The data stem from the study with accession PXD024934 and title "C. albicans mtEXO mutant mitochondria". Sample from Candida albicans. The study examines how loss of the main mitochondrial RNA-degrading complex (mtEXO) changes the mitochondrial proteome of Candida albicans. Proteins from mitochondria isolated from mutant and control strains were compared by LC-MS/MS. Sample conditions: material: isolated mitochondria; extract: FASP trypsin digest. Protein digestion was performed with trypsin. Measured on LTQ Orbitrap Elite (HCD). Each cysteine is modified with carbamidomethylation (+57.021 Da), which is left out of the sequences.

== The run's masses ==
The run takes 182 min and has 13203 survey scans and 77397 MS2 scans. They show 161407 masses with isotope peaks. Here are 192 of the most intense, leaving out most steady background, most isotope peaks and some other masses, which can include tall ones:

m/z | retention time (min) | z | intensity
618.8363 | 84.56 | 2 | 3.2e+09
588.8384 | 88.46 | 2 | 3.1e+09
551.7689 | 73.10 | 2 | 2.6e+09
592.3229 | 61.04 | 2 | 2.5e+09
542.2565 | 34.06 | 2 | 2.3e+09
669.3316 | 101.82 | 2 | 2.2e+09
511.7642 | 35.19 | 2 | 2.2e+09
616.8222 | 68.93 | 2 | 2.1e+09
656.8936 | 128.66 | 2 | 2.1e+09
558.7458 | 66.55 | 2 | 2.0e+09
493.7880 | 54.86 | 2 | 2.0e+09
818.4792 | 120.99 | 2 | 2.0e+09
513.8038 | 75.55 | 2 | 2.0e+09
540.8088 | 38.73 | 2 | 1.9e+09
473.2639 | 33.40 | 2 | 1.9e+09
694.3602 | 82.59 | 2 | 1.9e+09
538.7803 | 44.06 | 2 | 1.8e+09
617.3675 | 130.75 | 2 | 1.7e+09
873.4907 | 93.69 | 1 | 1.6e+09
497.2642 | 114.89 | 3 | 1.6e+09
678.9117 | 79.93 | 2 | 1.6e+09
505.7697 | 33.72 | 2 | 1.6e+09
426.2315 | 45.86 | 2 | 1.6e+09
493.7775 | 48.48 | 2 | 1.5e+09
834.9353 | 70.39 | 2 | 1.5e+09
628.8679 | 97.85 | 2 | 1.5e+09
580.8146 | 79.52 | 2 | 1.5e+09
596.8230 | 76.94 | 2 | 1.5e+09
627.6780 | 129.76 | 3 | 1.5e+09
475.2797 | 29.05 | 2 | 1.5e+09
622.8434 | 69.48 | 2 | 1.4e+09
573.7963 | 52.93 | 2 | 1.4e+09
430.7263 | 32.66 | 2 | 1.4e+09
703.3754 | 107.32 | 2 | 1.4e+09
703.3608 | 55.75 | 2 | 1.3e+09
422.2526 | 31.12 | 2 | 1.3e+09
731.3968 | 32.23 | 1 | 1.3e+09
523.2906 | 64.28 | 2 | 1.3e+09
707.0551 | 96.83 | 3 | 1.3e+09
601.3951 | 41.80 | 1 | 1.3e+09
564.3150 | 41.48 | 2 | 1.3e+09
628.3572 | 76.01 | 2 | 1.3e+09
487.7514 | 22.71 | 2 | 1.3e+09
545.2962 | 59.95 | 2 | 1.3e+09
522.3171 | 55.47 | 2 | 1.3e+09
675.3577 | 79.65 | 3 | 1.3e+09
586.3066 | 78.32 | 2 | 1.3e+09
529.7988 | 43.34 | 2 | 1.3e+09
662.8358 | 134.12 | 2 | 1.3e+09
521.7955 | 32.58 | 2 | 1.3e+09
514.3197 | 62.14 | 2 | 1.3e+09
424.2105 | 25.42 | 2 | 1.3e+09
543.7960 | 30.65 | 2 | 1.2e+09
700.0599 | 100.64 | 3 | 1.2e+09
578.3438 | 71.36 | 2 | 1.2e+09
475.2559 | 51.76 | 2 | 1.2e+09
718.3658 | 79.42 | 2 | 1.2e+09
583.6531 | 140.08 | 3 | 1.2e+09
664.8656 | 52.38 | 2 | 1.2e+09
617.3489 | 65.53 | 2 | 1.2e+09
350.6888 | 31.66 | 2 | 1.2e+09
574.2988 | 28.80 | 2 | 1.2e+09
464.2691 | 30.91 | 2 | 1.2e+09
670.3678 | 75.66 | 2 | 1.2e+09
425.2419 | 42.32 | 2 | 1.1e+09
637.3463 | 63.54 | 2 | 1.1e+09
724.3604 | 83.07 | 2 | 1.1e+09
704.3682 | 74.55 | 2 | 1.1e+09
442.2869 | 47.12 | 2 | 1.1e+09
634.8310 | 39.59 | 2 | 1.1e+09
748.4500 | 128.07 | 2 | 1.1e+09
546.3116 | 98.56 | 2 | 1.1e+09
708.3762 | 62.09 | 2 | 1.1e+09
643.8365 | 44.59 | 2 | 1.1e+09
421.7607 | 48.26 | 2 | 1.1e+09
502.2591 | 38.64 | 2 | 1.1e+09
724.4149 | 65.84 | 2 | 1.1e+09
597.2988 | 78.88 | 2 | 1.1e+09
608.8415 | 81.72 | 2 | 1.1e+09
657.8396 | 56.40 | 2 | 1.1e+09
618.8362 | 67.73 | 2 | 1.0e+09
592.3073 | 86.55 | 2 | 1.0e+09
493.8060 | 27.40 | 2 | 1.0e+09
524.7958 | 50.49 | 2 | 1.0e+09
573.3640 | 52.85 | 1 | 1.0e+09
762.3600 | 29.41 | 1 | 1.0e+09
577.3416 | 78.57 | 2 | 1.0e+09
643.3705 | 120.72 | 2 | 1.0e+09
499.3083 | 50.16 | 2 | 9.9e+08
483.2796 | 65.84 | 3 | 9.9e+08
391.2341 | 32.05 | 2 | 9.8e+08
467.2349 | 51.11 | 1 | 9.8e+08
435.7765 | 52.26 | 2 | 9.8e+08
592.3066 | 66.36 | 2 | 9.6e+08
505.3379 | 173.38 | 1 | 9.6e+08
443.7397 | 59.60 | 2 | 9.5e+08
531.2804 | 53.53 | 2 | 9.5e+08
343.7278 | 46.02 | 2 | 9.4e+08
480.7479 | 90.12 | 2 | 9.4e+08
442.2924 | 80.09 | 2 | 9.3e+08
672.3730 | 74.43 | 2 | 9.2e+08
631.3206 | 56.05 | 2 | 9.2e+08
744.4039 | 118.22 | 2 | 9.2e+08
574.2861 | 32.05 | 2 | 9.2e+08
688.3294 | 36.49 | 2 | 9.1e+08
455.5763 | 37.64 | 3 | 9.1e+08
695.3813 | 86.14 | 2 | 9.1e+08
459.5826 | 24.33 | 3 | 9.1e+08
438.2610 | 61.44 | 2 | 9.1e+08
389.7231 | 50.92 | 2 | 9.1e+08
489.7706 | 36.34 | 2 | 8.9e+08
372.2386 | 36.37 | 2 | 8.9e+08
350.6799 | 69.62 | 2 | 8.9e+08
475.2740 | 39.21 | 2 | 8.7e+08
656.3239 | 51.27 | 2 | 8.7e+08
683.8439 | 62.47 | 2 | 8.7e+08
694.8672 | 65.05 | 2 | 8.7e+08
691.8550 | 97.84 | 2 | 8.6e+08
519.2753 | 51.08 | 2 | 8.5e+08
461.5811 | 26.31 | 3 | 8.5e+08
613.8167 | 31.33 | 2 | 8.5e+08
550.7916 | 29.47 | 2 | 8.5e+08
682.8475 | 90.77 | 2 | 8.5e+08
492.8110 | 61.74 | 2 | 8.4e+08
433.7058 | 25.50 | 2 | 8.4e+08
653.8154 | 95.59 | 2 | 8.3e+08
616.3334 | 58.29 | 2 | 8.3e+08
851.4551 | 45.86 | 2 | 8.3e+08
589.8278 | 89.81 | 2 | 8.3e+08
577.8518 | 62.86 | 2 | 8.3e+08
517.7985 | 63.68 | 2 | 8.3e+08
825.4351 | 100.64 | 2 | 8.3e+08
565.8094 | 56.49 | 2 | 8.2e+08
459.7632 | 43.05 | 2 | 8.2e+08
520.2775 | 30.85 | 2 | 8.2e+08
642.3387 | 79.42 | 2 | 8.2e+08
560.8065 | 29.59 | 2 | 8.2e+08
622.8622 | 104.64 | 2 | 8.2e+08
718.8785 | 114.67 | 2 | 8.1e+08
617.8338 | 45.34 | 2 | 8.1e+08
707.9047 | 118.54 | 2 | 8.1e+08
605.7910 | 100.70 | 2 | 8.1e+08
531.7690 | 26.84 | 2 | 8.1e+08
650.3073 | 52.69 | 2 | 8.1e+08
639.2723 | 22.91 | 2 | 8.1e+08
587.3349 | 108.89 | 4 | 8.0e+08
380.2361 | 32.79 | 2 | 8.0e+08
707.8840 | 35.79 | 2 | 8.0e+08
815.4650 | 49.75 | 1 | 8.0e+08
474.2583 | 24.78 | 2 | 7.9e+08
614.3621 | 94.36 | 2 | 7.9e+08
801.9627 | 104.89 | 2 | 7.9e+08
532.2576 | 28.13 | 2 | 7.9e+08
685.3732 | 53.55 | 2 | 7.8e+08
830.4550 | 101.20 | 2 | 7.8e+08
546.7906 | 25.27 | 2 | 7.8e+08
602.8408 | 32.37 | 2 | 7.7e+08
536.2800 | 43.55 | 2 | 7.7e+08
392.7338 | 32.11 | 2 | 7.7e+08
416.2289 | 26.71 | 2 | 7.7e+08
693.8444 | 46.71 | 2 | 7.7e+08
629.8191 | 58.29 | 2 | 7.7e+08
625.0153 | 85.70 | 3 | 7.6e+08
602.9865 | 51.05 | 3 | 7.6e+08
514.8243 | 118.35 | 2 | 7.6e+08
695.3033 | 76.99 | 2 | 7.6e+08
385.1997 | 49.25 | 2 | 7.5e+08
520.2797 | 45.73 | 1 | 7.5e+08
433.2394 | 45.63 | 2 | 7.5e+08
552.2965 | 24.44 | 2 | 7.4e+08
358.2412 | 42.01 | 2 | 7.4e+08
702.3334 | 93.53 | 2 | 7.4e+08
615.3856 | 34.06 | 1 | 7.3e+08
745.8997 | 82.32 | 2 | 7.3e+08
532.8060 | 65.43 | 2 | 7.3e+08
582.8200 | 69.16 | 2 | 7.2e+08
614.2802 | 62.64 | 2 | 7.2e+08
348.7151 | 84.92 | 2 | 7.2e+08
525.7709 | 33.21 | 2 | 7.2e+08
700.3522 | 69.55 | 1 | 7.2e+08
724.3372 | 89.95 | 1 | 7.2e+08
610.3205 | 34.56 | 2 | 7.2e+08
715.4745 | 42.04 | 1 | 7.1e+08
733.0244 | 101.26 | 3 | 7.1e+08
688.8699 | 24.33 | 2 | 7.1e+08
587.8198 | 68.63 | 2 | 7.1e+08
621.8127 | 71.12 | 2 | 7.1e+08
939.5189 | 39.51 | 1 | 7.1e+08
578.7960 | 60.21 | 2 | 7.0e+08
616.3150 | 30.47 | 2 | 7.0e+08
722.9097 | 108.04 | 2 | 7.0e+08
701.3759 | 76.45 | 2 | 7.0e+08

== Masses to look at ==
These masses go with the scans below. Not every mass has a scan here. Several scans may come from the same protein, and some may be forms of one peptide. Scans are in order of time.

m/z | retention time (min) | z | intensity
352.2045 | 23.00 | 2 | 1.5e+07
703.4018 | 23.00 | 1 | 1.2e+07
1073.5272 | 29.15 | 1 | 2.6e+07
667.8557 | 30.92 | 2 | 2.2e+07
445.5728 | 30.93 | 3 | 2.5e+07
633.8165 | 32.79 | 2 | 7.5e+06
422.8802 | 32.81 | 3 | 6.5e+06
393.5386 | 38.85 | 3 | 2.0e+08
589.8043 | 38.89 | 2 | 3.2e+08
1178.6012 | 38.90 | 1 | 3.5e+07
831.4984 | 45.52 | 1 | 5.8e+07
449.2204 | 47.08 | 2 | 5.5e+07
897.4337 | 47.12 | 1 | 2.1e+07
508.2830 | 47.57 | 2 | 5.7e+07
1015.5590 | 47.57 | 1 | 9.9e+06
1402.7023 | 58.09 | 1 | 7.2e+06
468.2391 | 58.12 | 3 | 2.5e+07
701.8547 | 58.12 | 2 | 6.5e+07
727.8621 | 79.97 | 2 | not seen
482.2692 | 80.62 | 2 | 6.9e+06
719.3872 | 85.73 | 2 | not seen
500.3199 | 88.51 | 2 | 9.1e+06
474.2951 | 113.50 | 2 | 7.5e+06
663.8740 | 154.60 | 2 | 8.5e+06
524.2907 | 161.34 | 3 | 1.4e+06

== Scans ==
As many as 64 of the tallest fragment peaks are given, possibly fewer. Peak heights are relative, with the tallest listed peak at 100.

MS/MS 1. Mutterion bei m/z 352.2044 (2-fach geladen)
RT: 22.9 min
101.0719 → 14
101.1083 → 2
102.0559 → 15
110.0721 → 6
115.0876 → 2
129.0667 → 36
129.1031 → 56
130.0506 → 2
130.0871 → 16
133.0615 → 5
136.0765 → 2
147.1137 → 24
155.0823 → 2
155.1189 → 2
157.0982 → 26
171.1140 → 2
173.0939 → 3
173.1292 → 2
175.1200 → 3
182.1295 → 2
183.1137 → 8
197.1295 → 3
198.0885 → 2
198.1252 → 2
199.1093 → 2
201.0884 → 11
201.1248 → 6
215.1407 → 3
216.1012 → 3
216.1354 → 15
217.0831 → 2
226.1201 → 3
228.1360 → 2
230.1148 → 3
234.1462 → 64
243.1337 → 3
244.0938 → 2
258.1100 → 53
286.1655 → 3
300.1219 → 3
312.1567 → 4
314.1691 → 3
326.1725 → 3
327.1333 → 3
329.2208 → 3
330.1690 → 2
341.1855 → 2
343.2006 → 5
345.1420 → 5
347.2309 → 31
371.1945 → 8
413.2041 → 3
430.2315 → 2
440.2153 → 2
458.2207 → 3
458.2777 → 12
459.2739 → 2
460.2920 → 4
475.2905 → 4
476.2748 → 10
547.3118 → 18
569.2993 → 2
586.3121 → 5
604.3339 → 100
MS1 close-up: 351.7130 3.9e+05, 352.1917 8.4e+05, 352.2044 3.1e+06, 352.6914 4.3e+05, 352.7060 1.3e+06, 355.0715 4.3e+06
Interpreted peaks: {"int(GA-CO)": 101.07, "imm K": 101.11, "imm E": 102.06, "int(GA)": 129.07, "a2": 129.10, "y1-NH3": 130.09, "y1": 147.11, "b2": 157.10, "int(AE-CO)": 173.09, "int(LS-CO)": 173.13, "int(LS-H2O)": 183.11, "int(AE)": 201.09, "int(LS)": 201.12, "int(EL-CO)": 215.14, "y2-H2O": 216.14, "b3": 228.14, "y2": 234.15, "int(EL)": 243.13, "int(GAE)": 258.11, "int(ELS-H2O)": 312.16, "y3-H2O": 329.22, "int(ELS)": 330.17, "prec-H2O++": 343.20, "y3": 347.23, "int(GAEL)": 371.19, "y4": 476.27, "y5": 547.31, "y6": 604.33}
Best match: VGAELSK, 0.99
Protein: F1F0 ATP synthase subunit g (ATP20, Q59M30)

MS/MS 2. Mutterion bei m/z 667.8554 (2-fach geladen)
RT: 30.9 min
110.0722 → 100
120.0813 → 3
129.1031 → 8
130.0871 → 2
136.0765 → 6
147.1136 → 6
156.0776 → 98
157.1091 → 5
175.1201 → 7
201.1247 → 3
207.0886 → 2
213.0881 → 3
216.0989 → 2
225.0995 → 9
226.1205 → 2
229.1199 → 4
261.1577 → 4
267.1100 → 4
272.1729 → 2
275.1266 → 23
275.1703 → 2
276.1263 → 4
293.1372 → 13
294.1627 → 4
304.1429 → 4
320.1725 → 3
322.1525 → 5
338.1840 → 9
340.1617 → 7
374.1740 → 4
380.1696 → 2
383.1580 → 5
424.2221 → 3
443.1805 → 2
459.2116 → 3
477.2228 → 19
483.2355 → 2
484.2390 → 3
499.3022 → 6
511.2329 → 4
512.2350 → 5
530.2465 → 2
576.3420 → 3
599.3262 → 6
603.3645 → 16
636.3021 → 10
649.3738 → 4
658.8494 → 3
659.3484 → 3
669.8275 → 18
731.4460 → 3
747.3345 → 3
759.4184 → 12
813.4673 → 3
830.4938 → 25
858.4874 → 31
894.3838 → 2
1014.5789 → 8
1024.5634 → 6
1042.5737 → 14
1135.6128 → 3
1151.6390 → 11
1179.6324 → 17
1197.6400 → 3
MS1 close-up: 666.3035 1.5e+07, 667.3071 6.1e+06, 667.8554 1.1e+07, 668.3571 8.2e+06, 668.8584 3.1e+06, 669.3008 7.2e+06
Interpreted peaks: {"imm H": 110.07, "imm Y": 136.08, "y1": 156.08, "int(SH-H2O)": 207.09, "int(SH)": 225.10, "y2-H2O": 275.13, "y2": 293.14, "int(PSH-H2O)": 304.14, "int(PSH)": 322.15, "y3": 380.17, "y4-H2O": 459.21, "y4": 477.22, "b4": 499.30, "prec-H2O++": 658.85, "prec-NH3++": 659.35, "b6": 759.42, "a7": 830.49, "b7": 858.49, "a9": 1014.58, "b9-H2O": 1024.56, "b9": 1042.57, "a10": 1151.64, "b10": 1179.63}
Best match: RQLTPYVPSHH, 0.99
Protein: F1F0 ATP synthase subunit g (ATP20, Q59M30)

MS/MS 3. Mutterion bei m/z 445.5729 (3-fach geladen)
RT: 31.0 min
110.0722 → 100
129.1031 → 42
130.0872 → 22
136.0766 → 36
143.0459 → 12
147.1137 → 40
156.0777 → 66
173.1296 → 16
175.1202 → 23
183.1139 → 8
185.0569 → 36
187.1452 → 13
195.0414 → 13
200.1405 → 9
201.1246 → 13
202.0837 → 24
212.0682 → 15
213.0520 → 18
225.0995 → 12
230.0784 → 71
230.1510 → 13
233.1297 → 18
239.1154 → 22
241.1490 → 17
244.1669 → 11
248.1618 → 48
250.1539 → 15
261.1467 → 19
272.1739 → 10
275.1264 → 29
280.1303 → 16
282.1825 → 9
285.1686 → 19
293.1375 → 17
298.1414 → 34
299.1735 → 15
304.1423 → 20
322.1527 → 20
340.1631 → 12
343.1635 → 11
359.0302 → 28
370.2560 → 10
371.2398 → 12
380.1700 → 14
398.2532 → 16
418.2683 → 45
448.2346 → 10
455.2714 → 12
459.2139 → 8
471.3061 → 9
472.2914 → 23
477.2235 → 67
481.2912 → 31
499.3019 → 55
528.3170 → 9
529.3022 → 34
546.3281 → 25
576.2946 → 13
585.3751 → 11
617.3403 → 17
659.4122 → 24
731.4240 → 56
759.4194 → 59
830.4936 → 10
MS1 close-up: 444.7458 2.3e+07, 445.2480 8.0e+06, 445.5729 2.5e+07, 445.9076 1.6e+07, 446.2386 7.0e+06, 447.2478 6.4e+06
Same neutral mass as scan 2, in a different charge state and at about the same time. Shared peaks include scan 2's b4, b6, y1, y2, y3 and y4.
Interpreted peaks: {"imm H": 110.07, "imm Y": 136.08, "y1": 156.08, "y4++": 239.12, "b4-H2O++": 241.15, "b4++": 250.15, "y2-H2O": 275.13, "b2": 285.17, "y2": 293.14, "int(PSH-H2O)": 304.14, "int(PSH)": 322.15, "a3": 370.26, "y3": 380.17, "b3": 398.25, "y4-H2O": 459.21, "a4": 471.31, "y4": 477.22, "b4-H2O": 481.29, "b4": 499.30, "y5": 576.29, "a6": 731.42, "b6": 759.42}
Best match: RQLTPYVPSHH, 0.99
Protein: F1F0 ATP synthase subunit g (ATP20, Q59M30)

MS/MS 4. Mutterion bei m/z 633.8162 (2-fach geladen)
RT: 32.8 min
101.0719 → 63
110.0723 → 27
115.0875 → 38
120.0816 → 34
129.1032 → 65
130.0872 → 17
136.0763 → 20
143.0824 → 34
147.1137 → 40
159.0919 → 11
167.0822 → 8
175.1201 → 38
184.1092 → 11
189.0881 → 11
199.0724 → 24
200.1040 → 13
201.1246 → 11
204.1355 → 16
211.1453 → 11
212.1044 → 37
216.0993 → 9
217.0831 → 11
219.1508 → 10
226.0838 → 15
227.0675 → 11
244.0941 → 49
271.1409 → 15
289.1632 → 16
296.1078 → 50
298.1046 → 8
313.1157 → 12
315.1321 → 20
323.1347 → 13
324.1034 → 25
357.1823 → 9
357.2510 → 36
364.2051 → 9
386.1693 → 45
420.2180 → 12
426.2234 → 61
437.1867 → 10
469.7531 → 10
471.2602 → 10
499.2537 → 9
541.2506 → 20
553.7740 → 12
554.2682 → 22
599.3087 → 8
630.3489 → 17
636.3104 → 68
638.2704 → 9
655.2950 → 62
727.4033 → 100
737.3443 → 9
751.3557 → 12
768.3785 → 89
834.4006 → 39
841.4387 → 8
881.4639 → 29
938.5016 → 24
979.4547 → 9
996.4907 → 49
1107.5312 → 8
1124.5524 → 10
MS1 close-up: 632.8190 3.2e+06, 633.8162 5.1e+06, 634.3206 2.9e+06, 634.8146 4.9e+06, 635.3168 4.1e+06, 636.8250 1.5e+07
Interpreted peaks: {"imm Q": 101.07, "imm H": 110.07, "a2": 115.09, "b2": 143.08, "y1": 175.12, "b3": 271.14, "y2": 289.16, "int(AQD)": 315.13, "b4": 386.17, "y3": 426.22, "a5": 471.26, "b5": 499.25, "y4": 541.25, "y9-H2O++": 553.77, "y9-NH3++": 554.27, "y5-NH3": 638.27, "y5": 655.30, "y6-NH3": 751.36, "y6": 768.38, "y7": 881.46, "y8": 996.49, "y9-NH3": 1107.53, "y9": 1124.55}
Best match: AAQDILNDHNR, 0.99
Protein: Cdl1p (CDL1, A0A1D8PM79)

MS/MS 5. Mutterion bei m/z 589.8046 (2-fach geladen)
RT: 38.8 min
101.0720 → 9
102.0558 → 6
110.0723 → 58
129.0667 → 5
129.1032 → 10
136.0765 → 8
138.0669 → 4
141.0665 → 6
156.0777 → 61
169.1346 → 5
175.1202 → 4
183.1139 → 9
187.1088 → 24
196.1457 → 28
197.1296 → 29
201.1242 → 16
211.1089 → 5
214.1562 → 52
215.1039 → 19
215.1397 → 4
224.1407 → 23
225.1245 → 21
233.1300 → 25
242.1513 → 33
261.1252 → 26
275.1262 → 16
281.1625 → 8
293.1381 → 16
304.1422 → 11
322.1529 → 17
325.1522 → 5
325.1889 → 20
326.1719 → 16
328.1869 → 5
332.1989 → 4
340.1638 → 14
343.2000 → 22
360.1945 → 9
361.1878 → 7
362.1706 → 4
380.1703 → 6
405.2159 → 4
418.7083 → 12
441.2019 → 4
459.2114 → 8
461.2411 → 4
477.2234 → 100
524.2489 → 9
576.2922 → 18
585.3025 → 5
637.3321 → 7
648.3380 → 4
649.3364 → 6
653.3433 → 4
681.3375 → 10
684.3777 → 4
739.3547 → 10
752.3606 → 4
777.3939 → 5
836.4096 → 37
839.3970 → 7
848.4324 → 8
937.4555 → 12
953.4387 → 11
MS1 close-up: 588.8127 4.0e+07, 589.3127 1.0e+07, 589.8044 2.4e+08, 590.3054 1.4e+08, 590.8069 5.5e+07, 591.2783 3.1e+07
Compared with scan 2, this peptide measures about 156.10 Da lighter. The peaks in common include that scan's y1, y2, y3 and y4. Shifted by that mass: scan 2's b4 to 343.20 (b3 here).
Interpreted peaks: {"a1": 101.07, "imm H": 110.07, "imm Y": 136.08, "y1-H2O": 138.07, "y1": 156.08, "int(VP-CO)": 169.13, "int(VP)": 197.13, "a2": 214.16, "int(LT)": 215.14, "b2-H2O": 224.14, "b2-NH3": 225.12, "int(PY-CO)": 233.13, "b2": 242.15, "int(PY)": 261.13, "y2-H2O": 275.13, "y2": 293.14, "int(PSH-H2O)": 304.14, "int(PSH)": 322.15, "b3-H2O": 325.19, "b3-NH3": 326.17, "b3": 343.20, "int(PYV)": 360.19, "int(TPY)": 362.17, "y3": 380.17, "y7++": 418.71, "y4-H2O": 459.21, "int(TPYV)": 461.24, "y4": 477.22, "y5": 576.29, "b5-H2O": 585.30, "int(PYVPSH)": 681.34, "b6-H2O": 684.38, "y6": 739.35, "y7": 836.41, "y8": 937.46}
Best match: QLTPYVPSHH, 0.99
Protein: F1F0 ATP synthase subunit g (ATP20, Q59M30)

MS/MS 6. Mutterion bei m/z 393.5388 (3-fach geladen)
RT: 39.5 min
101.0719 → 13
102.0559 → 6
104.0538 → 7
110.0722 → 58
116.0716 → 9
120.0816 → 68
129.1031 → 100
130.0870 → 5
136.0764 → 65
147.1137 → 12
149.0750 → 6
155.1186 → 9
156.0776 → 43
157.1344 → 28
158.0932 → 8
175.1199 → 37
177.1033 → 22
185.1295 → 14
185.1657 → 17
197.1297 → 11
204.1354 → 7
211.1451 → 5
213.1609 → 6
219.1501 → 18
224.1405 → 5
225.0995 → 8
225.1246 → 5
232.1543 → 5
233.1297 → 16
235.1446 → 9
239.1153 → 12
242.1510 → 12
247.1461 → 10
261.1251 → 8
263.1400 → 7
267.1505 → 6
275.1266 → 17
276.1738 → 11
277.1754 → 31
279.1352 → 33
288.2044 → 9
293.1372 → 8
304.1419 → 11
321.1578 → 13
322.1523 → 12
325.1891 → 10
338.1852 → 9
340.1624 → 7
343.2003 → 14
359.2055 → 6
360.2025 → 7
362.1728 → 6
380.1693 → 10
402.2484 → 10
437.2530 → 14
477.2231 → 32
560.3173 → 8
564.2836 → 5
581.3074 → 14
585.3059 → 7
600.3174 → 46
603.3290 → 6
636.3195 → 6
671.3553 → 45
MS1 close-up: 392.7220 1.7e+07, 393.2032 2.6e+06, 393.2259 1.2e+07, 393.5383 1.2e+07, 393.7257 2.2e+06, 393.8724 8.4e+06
The same neutral mass as scan 5, in a different charge state. Shared peaks include scan 5's b2, b3, y1, y2, y3 and y4.
Interpreted peaks: {"a1": 101.07, "imm H": 110.07, "imm Y": 136.08, "y1": 156.08, "b2-H2O": 224.14, "b2-NH3": 225.12, "y4++": 239.12, "b2": 242.15, "y2-H2O": 275.13, "y2": 293.14, "int(PSH-H2O)": 304.14, "int(PSH)": 322.15, "b3-H2O": 325.19, "b3": 343.20, "int(TPY)": 362.17, "y3": 380.17, "y4": 477.22, "b5-H2O": 585.31}
Best match: QLTPYVPSHH, 0.99
Protein: F1F0 ATP synthase subunit g (ATP20, Q59M30)

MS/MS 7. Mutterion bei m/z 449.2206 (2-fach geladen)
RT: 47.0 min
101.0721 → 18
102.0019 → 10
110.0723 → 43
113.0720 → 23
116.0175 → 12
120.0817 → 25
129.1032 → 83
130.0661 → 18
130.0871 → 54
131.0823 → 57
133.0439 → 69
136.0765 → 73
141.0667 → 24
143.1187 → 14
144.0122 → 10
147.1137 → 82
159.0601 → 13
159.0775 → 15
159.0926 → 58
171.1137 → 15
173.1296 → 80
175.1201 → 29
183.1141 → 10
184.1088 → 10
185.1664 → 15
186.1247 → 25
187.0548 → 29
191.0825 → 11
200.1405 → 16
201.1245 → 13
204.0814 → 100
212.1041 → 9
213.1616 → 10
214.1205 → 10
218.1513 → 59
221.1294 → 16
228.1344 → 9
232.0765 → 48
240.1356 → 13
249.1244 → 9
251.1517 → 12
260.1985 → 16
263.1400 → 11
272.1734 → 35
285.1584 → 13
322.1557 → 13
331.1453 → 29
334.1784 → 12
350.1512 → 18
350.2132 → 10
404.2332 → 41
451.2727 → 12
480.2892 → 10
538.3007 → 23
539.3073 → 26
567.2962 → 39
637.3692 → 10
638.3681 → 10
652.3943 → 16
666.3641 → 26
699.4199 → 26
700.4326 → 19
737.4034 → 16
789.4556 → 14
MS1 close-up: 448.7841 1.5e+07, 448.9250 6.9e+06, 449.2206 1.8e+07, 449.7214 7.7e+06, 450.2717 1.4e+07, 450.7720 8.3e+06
Interpreted peaks: {"y1-H2O": 129.10, "y1-NH3": 130.09, "a1": 133.04, "imm Y": 136.08, "int(AV-CO)": 143.12, "y1": 147.11, "imm W": 159.09, "int(AV)": 171.11, "y2-H2O": 200.14, "y2-NH3": 201.12, "a2": 204.08, "y2": 218.15, "b2": 232.08, "int(VY)": 263.14, "int(YW-CO)": 322.16, "b3": 331.15, "int(AVY)": 334.18, "int(YW)": 350.15, "y3": 404.23, "y4": 567.30, "y5": 666.36, "y6": 737.40}
Best match: CAVYWAK, 0.99
Protein: F1F0 ATP synthase subunit g (ATP20, Q59M30)

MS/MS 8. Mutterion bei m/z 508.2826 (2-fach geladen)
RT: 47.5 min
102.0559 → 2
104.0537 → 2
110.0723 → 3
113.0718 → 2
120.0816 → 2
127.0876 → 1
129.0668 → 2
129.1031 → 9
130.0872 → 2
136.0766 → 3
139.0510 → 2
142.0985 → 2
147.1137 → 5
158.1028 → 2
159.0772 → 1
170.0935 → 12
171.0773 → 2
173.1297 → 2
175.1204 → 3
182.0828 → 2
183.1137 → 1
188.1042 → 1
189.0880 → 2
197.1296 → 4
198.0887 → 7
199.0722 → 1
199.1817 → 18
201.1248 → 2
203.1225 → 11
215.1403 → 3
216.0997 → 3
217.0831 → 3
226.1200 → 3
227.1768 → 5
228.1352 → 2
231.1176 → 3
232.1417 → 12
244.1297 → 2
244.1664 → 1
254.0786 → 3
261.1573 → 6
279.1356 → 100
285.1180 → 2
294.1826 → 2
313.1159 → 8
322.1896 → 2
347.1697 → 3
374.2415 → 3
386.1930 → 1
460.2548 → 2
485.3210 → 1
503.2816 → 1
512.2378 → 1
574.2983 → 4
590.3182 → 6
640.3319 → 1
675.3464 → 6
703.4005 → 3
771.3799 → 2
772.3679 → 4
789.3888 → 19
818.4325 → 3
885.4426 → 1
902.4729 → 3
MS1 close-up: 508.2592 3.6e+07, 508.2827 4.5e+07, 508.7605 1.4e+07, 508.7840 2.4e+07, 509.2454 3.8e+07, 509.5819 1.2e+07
Interpreted peaks: {"y1": 175.12, "int(NT-CO)": 188.10, "int(NT-H2O)": 198.09, "a2": 199.18, "int(NT)": 216.10, "b2": 227.18, "int(LN)": 228.14, "y2": 232.14, "y3": 347.17, "y7-H2O++": 386.19, "y4": 460.25, "y5": 574.30, "y6": 675.35, "y7-H2O": 771.38, "y7-NH3": 772.37, "y7": 789.39, "y8-NH3": 885.44, "y8": 902.47}
Best match: LLNTNIDGR, 0.99
Protein: Small ribosomal subunit protein uS13 (RPS18, A0A1D8PQQ5)

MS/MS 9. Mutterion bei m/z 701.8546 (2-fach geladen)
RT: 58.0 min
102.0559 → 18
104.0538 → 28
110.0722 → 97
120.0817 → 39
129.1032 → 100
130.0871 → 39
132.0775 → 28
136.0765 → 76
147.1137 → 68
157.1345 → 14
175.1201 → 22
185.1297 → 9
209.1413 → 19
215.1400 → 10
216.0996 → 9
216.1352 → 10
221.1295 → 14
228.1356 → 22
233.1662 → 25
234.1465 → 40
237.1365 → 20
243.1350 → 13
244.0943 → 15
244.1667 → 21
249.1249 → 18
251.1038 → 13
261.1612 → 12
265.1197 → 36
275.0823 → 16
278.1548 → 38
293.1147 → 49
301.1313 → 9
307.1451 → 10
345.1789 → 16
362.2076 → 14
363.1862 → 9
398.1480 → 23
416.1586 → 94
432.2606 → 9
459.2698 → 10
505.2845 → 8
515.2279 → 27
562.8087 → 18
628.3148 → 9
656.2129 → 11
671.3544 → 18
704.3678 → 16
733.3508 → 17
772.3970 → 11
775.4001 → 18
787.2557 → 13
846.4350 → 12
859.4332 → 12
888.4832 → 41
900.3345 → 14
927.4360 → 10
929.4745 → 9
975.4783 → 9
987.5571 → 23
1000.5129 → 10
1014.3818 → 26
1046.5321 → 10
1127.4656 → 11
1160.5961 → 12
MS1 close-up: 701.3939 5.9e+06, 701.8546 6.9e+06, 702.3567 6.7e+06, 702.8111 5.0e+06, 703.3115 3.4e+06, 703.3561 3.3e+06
Interpreted peaks: {"imm E": 102.06, "imm H": 110.07, "y1-H2O": 129.10, "y1-NH3": 130.09, "imm Y": 136.08, "y1": 147.11, "int(LA-CO)": 157.13, "int(LA)": 185.13, "int(HV-CO)": 209.14, "int(LE-CO)": 215.14, "y2-H2O": 216.14, "int(NL)": 228.14, "y2": 234.15, "int(HV)": 237.14, "int(LE)": 243.14, "a2": 251.10, "int(YH)": 301.13, "y3-H2O": 345.18, "y3": 363.19, "b3-H2O": 398.15, "b3": 416.16, "b4": 515.23, "y10++": 562.81, "b5": 628.31, "y6": 704.37, "y7": 775.40, "y8": 888.48, "b8": 927.44, "y9": 987.56}
Best match: DYHVLANNLESK, 0.99
Protein: Small ribosomal subunit protein uS13 (RPS18, A0A1D8PQQ5)
Probable co-eluting peptide: NCEDHMINIMK (2+, m/z 702.81): b2 275.08, y2 278.15, y4 505.28, b5 656.21, b6 787.26, b7 900.33, b8 1014.38, b9 1127.47

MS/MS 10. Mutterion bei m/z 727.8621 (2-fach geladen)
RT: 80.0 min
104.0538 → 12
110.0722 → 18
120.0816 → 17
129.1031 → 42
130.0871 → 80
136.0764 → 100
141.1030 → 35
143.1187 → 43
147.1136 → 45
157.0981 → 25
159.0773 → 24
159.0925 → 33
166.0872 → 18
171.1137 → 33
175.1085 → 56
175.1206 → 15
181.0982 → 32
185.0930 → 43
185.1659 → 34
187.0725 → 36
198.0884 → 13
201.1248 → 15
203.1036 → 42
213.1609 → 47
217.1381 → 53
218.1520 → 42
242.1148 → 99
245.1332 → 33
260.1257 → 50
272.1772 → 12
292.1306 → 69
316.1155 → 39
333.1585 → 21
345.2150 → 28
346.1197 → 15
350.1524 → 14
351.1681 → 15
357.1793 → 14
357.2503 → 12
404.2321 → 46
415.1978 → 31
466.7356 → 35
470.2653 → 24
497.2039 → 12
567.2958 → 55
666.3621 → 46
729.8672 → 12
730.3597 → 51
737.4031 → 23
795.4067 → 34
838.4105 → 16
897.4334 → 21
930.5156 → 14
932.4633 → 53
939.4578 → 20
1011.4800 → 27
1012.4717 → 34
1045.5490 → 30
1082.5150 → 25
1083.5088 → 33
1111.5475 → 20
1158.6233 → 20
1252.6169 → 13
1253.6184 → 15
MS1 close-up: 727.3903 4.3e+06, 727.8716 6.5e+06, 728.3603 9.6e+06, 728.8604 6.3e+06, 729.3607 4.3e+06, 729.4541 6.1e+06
Against scan 7, this peptide measures about 557.28 Da heavier. Recurring here: scan 7's y1, y2, y3, y4, y5 and y6.
Interpreted peaks: {"y1-H2O": 129.10, "y1-NH3": 130.09, "imm Y": 136.08, "int(GL-CO)": 143.12, "y1": 147.11, "int(TG)": 159.08, "imm W": 159.09, "int(GL)": 171.11, "a2": 175.11, "b2-H2O": 185.09, "y2-NH3": 201.12, "b2": 203.10, "y2": 218.15, "b3-H2O": 242.11, "b3": 260.13, "int(ANC)": 346.12, "int(YW)": 350.15, "y3": 404.23, "y4": 567.30, "y5": 666.36, "y6": 737.40, "y7": 897.43, "y8": 1011.48, "y9": 1082.52, "y9 isotope": 1083.51, "y11": 1252.62, "y11 isotope": 1253.62}
Best match: TTGLANCAVYWAK, 0.99
Protein: F1F0 ATP synthase subunit g (ATP20, Q59M30)

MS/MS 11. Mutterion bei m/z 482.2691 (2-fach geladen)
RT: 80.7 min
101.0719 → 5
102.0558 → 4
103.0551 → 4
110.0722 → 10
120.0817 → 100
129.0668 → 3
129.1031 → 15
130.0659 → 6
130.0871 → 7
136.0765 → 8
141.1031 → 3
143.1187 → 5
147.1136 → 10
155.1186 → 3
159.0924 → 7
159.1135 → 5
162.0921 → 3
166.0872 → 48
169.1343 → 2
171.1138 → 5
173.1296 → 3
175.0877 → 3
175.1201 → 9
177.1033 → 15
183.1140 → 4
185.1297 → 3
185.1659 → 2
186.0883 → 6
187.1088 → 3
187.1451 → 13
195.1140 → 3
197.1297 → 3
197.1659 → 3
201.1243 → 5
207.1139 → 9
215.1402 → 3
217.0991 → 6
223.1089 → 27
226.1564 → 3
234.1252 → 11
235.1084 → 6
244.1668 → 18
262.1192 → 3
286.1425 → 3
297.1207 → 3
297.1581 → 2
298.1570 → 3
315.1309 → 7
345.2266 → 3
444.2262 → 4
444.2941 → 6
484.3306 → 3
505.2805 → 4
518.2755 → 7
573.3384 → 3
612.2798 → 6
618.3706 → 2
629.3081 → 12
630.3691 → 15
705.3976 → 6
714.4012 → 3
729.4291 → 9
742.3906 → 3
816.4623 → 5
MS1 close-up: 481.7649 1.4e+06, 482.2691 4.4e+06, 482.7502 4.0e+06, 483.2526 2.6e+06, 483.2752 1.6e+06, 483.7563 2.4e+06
Interpreted peaks: {"imm E": 102.06, "imm F": 120.08, "y1": 175.12, "a2": 207.11, "b2-H2O": 217.10, "b2": 235.11, "int(VGE)": 286.14, "y3": 345.23, "y4": 444.29, "y5": 573.34, "y7": 729.43, "y8": 816.46}
Best match: FSVGEVIGR, 0.95
Protein: F1F0 ATP synthase subunit g (ATP20, Q59M30)

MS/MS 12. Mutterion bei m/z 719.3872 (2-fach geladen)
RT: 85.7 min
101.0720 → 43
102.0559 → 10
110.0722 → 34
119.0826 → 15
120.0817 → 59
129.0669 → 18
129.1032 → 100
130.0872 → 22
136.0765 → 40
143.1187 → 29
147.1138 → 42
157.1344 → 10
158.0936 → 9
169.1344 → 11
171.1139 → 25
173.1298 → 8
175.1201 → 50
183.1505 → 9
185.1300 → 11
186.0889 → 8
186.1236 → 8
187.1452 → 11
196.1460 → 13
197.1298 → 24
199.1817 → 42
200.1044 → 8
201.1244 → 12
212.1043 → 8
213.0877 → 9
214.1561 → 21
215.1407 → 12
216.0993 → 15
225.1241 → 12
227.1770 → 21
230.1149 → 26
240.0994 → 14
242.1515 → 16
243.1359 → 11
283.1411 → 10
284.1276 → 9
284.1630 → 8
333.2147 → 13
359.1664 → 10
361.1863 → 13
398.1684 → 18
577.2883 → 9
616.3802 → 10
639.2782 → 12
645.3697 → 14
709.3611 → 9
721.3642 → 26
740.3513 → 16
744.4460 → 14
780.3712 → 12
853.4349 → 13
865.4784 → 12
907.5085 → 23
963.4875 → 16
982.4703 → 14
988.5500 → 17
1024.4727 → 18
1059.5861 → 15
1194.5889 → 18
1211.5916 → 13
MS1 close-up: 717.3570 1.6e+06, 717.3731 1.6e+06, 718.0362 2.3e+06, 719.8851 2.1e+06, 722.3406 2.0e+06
Interpreted peaks: {"imm Q": 101.07, "imm E": 102.06, "y1-H2O": 129.10, "y1-NH3": 130.09, "imm Y": 136.08, "y1": 147.11, "a2": 199.18, "b2": 227.18, "y3": 333.21, "y5": 577.29, "y6": 740.35, "y7": 853.43, "y8": 982.47, "y10": 1211.59}
Best match: LLTQELYEDSVK, 0.90
Protein: Autophagy-related protein 28 (CAALFM_C304750WA, Q5ANG8)

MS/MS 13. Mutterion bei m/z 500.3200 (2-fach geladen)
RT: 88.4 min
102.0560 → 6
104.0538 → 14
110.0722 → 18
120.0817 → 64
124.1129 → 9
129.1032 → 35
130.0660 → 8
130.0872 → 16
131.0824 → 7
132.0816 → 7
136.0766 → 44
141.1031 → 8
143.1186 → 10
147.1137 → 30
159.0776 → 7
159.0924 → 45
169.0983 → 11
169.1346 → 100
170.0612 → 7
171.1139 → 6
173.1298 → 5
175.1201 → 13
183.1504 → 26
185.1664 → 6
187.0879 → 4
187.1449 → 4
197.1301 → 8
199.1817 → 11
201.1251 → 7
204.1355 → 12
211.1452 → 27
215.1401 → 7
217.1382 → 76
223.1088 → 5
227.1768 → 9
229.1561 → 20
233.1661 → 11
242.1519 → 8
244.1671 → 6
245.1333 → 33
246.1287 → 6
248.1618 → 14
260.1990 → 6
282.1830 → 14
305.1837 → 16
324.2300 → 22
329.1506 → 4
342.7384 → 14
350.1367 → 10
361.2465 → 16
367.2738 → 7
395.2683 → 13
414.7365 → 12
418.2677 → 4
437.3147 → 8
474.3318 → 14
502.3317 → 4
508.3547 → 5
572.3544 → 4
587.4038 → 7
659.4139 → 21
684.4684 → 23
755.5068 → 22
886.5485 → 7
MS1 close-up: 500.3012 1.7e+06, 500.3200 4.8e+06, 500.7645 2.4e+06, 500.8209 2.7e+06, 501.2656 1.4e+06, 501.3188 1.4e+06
Interpreted peaks: {"imm M": 104.05, "y1-H2O": 129.10, "y1-NH3": 130.09, "y1": 147.11, "a2": 217.14, "y4-NH3++": 229.16, "b2": 245.13, "y2": 248.16, "int(API)": 282.18, "int(PII)": 324.23, "y6++": 342.74, "y3": 361.25, "int(APII)": 395.27, "int(PIIL)": 437.31, "y4": 474.33, "y6": 684.47, "y7": 755.51, "y8": 886.55}
Best match: LMAPIILTK, 0.99
Protein: Cdl1p (CDL1, A0A1D8PM79)

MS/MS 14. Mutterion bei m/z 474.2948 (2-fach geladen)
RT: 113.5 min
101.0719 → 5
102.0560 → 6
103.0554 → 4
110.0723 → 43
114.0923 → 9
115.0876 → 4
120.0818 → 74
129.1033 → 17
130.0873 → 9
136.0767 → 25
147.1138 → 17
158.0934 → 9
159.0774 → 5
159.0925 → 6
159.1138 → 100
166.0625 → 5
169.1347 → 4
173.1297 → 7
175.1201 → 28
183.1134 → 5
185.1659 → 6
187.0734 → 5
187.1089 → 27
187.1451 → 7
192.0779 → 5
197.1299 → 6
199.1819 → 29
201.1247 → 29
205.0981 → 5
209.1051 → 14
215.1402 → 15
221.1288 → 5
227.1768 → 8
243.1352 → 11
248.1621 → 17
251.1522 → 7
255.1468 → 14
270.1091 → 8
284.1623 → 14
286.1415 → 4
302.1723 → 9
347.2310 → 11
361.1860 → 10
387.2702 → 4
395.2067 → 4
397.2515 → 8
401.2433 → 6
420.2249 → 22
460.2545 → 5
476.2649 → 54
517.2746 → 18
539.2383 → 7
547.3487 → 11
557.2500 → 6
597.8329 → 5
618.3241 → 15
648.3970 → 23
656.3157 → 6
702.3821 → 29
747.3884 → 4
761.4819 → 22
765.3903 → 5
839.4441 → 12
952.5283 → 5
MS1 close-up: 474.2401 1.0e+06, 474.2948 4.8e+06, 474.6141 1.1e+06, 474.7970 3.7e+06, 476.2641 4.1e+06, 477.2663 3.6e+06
Interpreted peaks: {"y1-H2O": 129.10, "y1-NH3": 130.09, "y1": 147.11, "a2": 159.11, "b2": 187.11, "y2": 248.16, "int(ITS-H2O)": 284.16, "int(ITS)": 302.17, "y3": 347.23, "b4": 401.24, "y5": 547.35, "y6": 648.40, "y7": 761.48}
Best match: SVITSIVTK, 0.99
Protein: F1F0 ATP synthase subunit g (ATP20, Q59M30)

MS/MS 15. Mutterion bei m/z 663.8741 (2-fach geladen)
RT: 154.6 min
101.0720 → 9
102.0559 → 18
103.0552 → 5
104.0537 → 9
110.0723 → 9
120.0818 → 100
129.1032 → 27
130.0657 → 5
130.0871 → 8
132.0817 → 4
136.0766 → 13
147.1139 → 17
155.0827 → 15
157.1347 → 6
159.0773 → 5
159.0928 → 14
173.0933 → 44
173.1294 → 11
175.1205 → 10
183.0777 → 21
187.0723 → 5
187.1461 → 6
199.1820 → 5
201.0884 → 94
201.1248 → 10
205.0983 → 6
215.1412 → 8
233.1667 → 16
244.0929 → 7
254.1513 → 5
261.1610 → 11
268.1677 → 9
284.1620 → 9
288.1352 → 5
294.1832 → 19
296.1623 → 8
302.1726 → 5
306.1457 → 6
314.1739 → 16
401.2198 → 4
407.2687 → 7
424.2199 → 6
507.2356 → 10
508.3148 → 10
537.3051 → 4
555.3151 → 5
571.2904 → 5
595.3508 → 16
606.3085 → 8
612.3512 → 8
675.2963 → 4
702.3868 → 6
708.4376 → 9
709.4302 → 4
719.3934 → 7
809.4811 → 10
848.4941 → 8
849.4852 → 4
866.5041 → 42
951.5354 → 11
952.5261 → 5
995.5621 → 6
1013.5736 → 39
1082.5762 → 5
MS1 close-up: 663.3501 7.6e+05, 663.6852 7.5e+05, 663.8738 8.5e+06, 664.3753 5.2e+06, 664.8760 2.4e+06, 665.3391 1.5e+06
Interpreted peaks: {"a1": 102.06, "imm F": 120.08, "y1-H2O": 129.10, "y1-NH3": 130.09, "y1": 147.11, "int(GT)": 159.08, "a2": 173.09, "int(LS-CO)": 173.13, "b2-H2O": 183.08, "int(TL-CO)": 187.15, "b2": 201.09, "int(LS)": 201.12, "int(FG)": 205.10, "int(TL)": 215.14, "int(IF-CO)": 233.17, "int(IF)": 261.16, "int(TLS-H2O)": 284.16, "int(FGT-H2O)": 288.14, "y2": 294.18, "b3-H2O": 296.16, "int(TLS)": 302.17, "int(FGT)": 306.15, "b3": 314.17, "y3": 407.27, "y4": 508.31, "y10-NH3++": 555.32, "y5": 595.35, "y6": 708.44, "y7": 809.48, "y8-H2O": 848.49, "y8-NH3": 849.49, "y8": 866.50, "y9-H2O": 995.56, "y9": 1013.57}
Best match: EAIFGTLSTLFK, 0.99
Protein: Histidine--tRNA ligase, mitochondrial (HTS1, Q5AJX0)

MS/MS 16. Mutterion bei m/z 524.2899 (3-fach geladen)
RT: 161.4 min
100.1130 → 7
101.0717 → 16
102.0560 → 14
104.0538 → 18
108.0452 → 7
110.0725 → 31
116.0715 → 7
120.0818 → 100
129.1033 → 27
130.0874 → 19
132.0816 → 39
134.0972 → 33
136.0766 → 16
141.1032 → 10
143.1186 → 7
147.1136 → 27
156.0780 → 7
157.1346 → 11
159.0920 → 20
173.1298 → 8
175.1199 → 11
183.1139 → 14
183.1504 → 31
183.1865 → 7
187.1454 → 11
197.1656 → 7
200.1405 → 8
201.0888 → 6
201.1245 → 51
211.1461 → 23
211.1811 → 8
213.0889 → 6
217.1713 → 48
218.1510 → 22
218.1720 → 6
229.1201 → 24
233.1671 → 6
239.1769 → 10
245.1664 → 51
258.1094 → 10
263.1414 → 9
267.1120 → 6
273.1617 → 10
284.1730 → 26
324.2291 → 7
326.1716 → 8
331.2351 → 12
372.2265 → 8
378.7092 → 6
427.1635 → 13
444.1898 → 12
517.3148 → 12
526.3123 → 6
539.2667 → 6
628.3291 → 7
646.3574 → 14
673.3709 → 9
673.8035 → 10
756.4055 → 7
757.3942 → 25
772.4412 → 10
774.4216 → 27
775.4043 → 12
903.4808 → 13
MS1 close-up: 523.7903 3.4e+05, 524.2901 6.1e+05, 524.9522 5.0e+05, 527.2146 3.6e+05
Interpreted peaks: none
Best match: none found

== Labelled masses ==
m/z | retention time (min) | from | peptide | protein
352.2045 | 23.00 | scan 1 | VGAELSK | ATP20
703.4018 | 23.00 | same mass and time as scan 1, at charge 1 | VGAELSK | ATP20
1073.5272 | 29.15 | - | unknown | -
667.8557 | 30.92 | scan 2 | RQLTPYVPSHH | ATP20
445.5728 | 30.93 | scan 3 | RQLTPYVPSHH | ATP20
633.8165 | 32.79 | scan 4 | AAQDILNDHNR | CDL1
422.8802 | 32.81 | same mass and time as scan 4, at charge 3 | AAQDILNDHNR | CDL1
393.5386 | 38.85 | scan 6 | QLTPYVPSHH | ATP20
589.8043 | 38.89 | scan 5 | QLTPYVPSHH | ATP20
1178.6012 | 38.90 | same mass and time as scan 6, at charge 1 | QLTPYVPSHH | ATP20
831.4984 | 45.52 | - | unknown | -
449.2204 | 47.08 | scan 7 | CAVYWAK | ATP20
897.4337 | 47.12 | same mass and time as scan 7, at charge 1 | CAVYWAK | ATP20
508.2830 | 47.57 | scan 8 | LLNTNIDGR | RPS18
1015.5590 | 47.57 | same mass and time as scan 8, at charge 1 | LLNTNIDGR | RPS18
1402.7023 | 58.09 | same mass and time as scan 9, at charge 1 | DYHVLANNLESK | RPS18
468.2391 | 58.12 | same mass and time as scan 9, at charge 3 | DYHVLANNLESK | RPS18
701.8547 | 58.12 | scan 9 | DYHVLANNLESK | RPS18
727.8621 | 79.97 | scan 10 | TTGLANCAVYWAK | ATP20
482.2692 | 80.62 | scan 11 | FSVGEVIGR | ATP20
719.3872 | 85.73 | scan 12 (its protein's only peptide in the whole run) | LLTQELYEDSVK | Autophagy-related protein 28 (Q5ANG8) (rests on one peptide)
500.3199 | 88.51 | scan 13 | LMAPIILTK | CDL1
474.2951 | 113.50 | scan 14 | SVITSIVTK | ATP20
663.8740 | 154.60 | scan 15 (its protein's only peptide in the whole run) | EAIFGTLSTLFK | HTS1 (rests on one peptide)
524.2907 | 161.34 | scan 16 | unknown | -

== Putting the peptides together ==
- Scans 1, 2, 3, 5, 6, 7, 10, 11 and 14: 7 peptides of F1F0 ATP synthase subunit g (ATP20, Q59M30). These scans cover residues 3-31 and 95-114 of its 114 residues.
- Scans 4 and 13: 2 peptides of Cdl1p (CDL1, A0A1D8PM79). These scans cover residues 227-235 and 371-381 of its 673 residues.
- Scans 8 and 9: 2 peptides of Small ribosomal subunit protein uS13 (RPS18, A0A1D8PQQ5). These scans cover residues 17-25 and 97-108 of its 145 residues.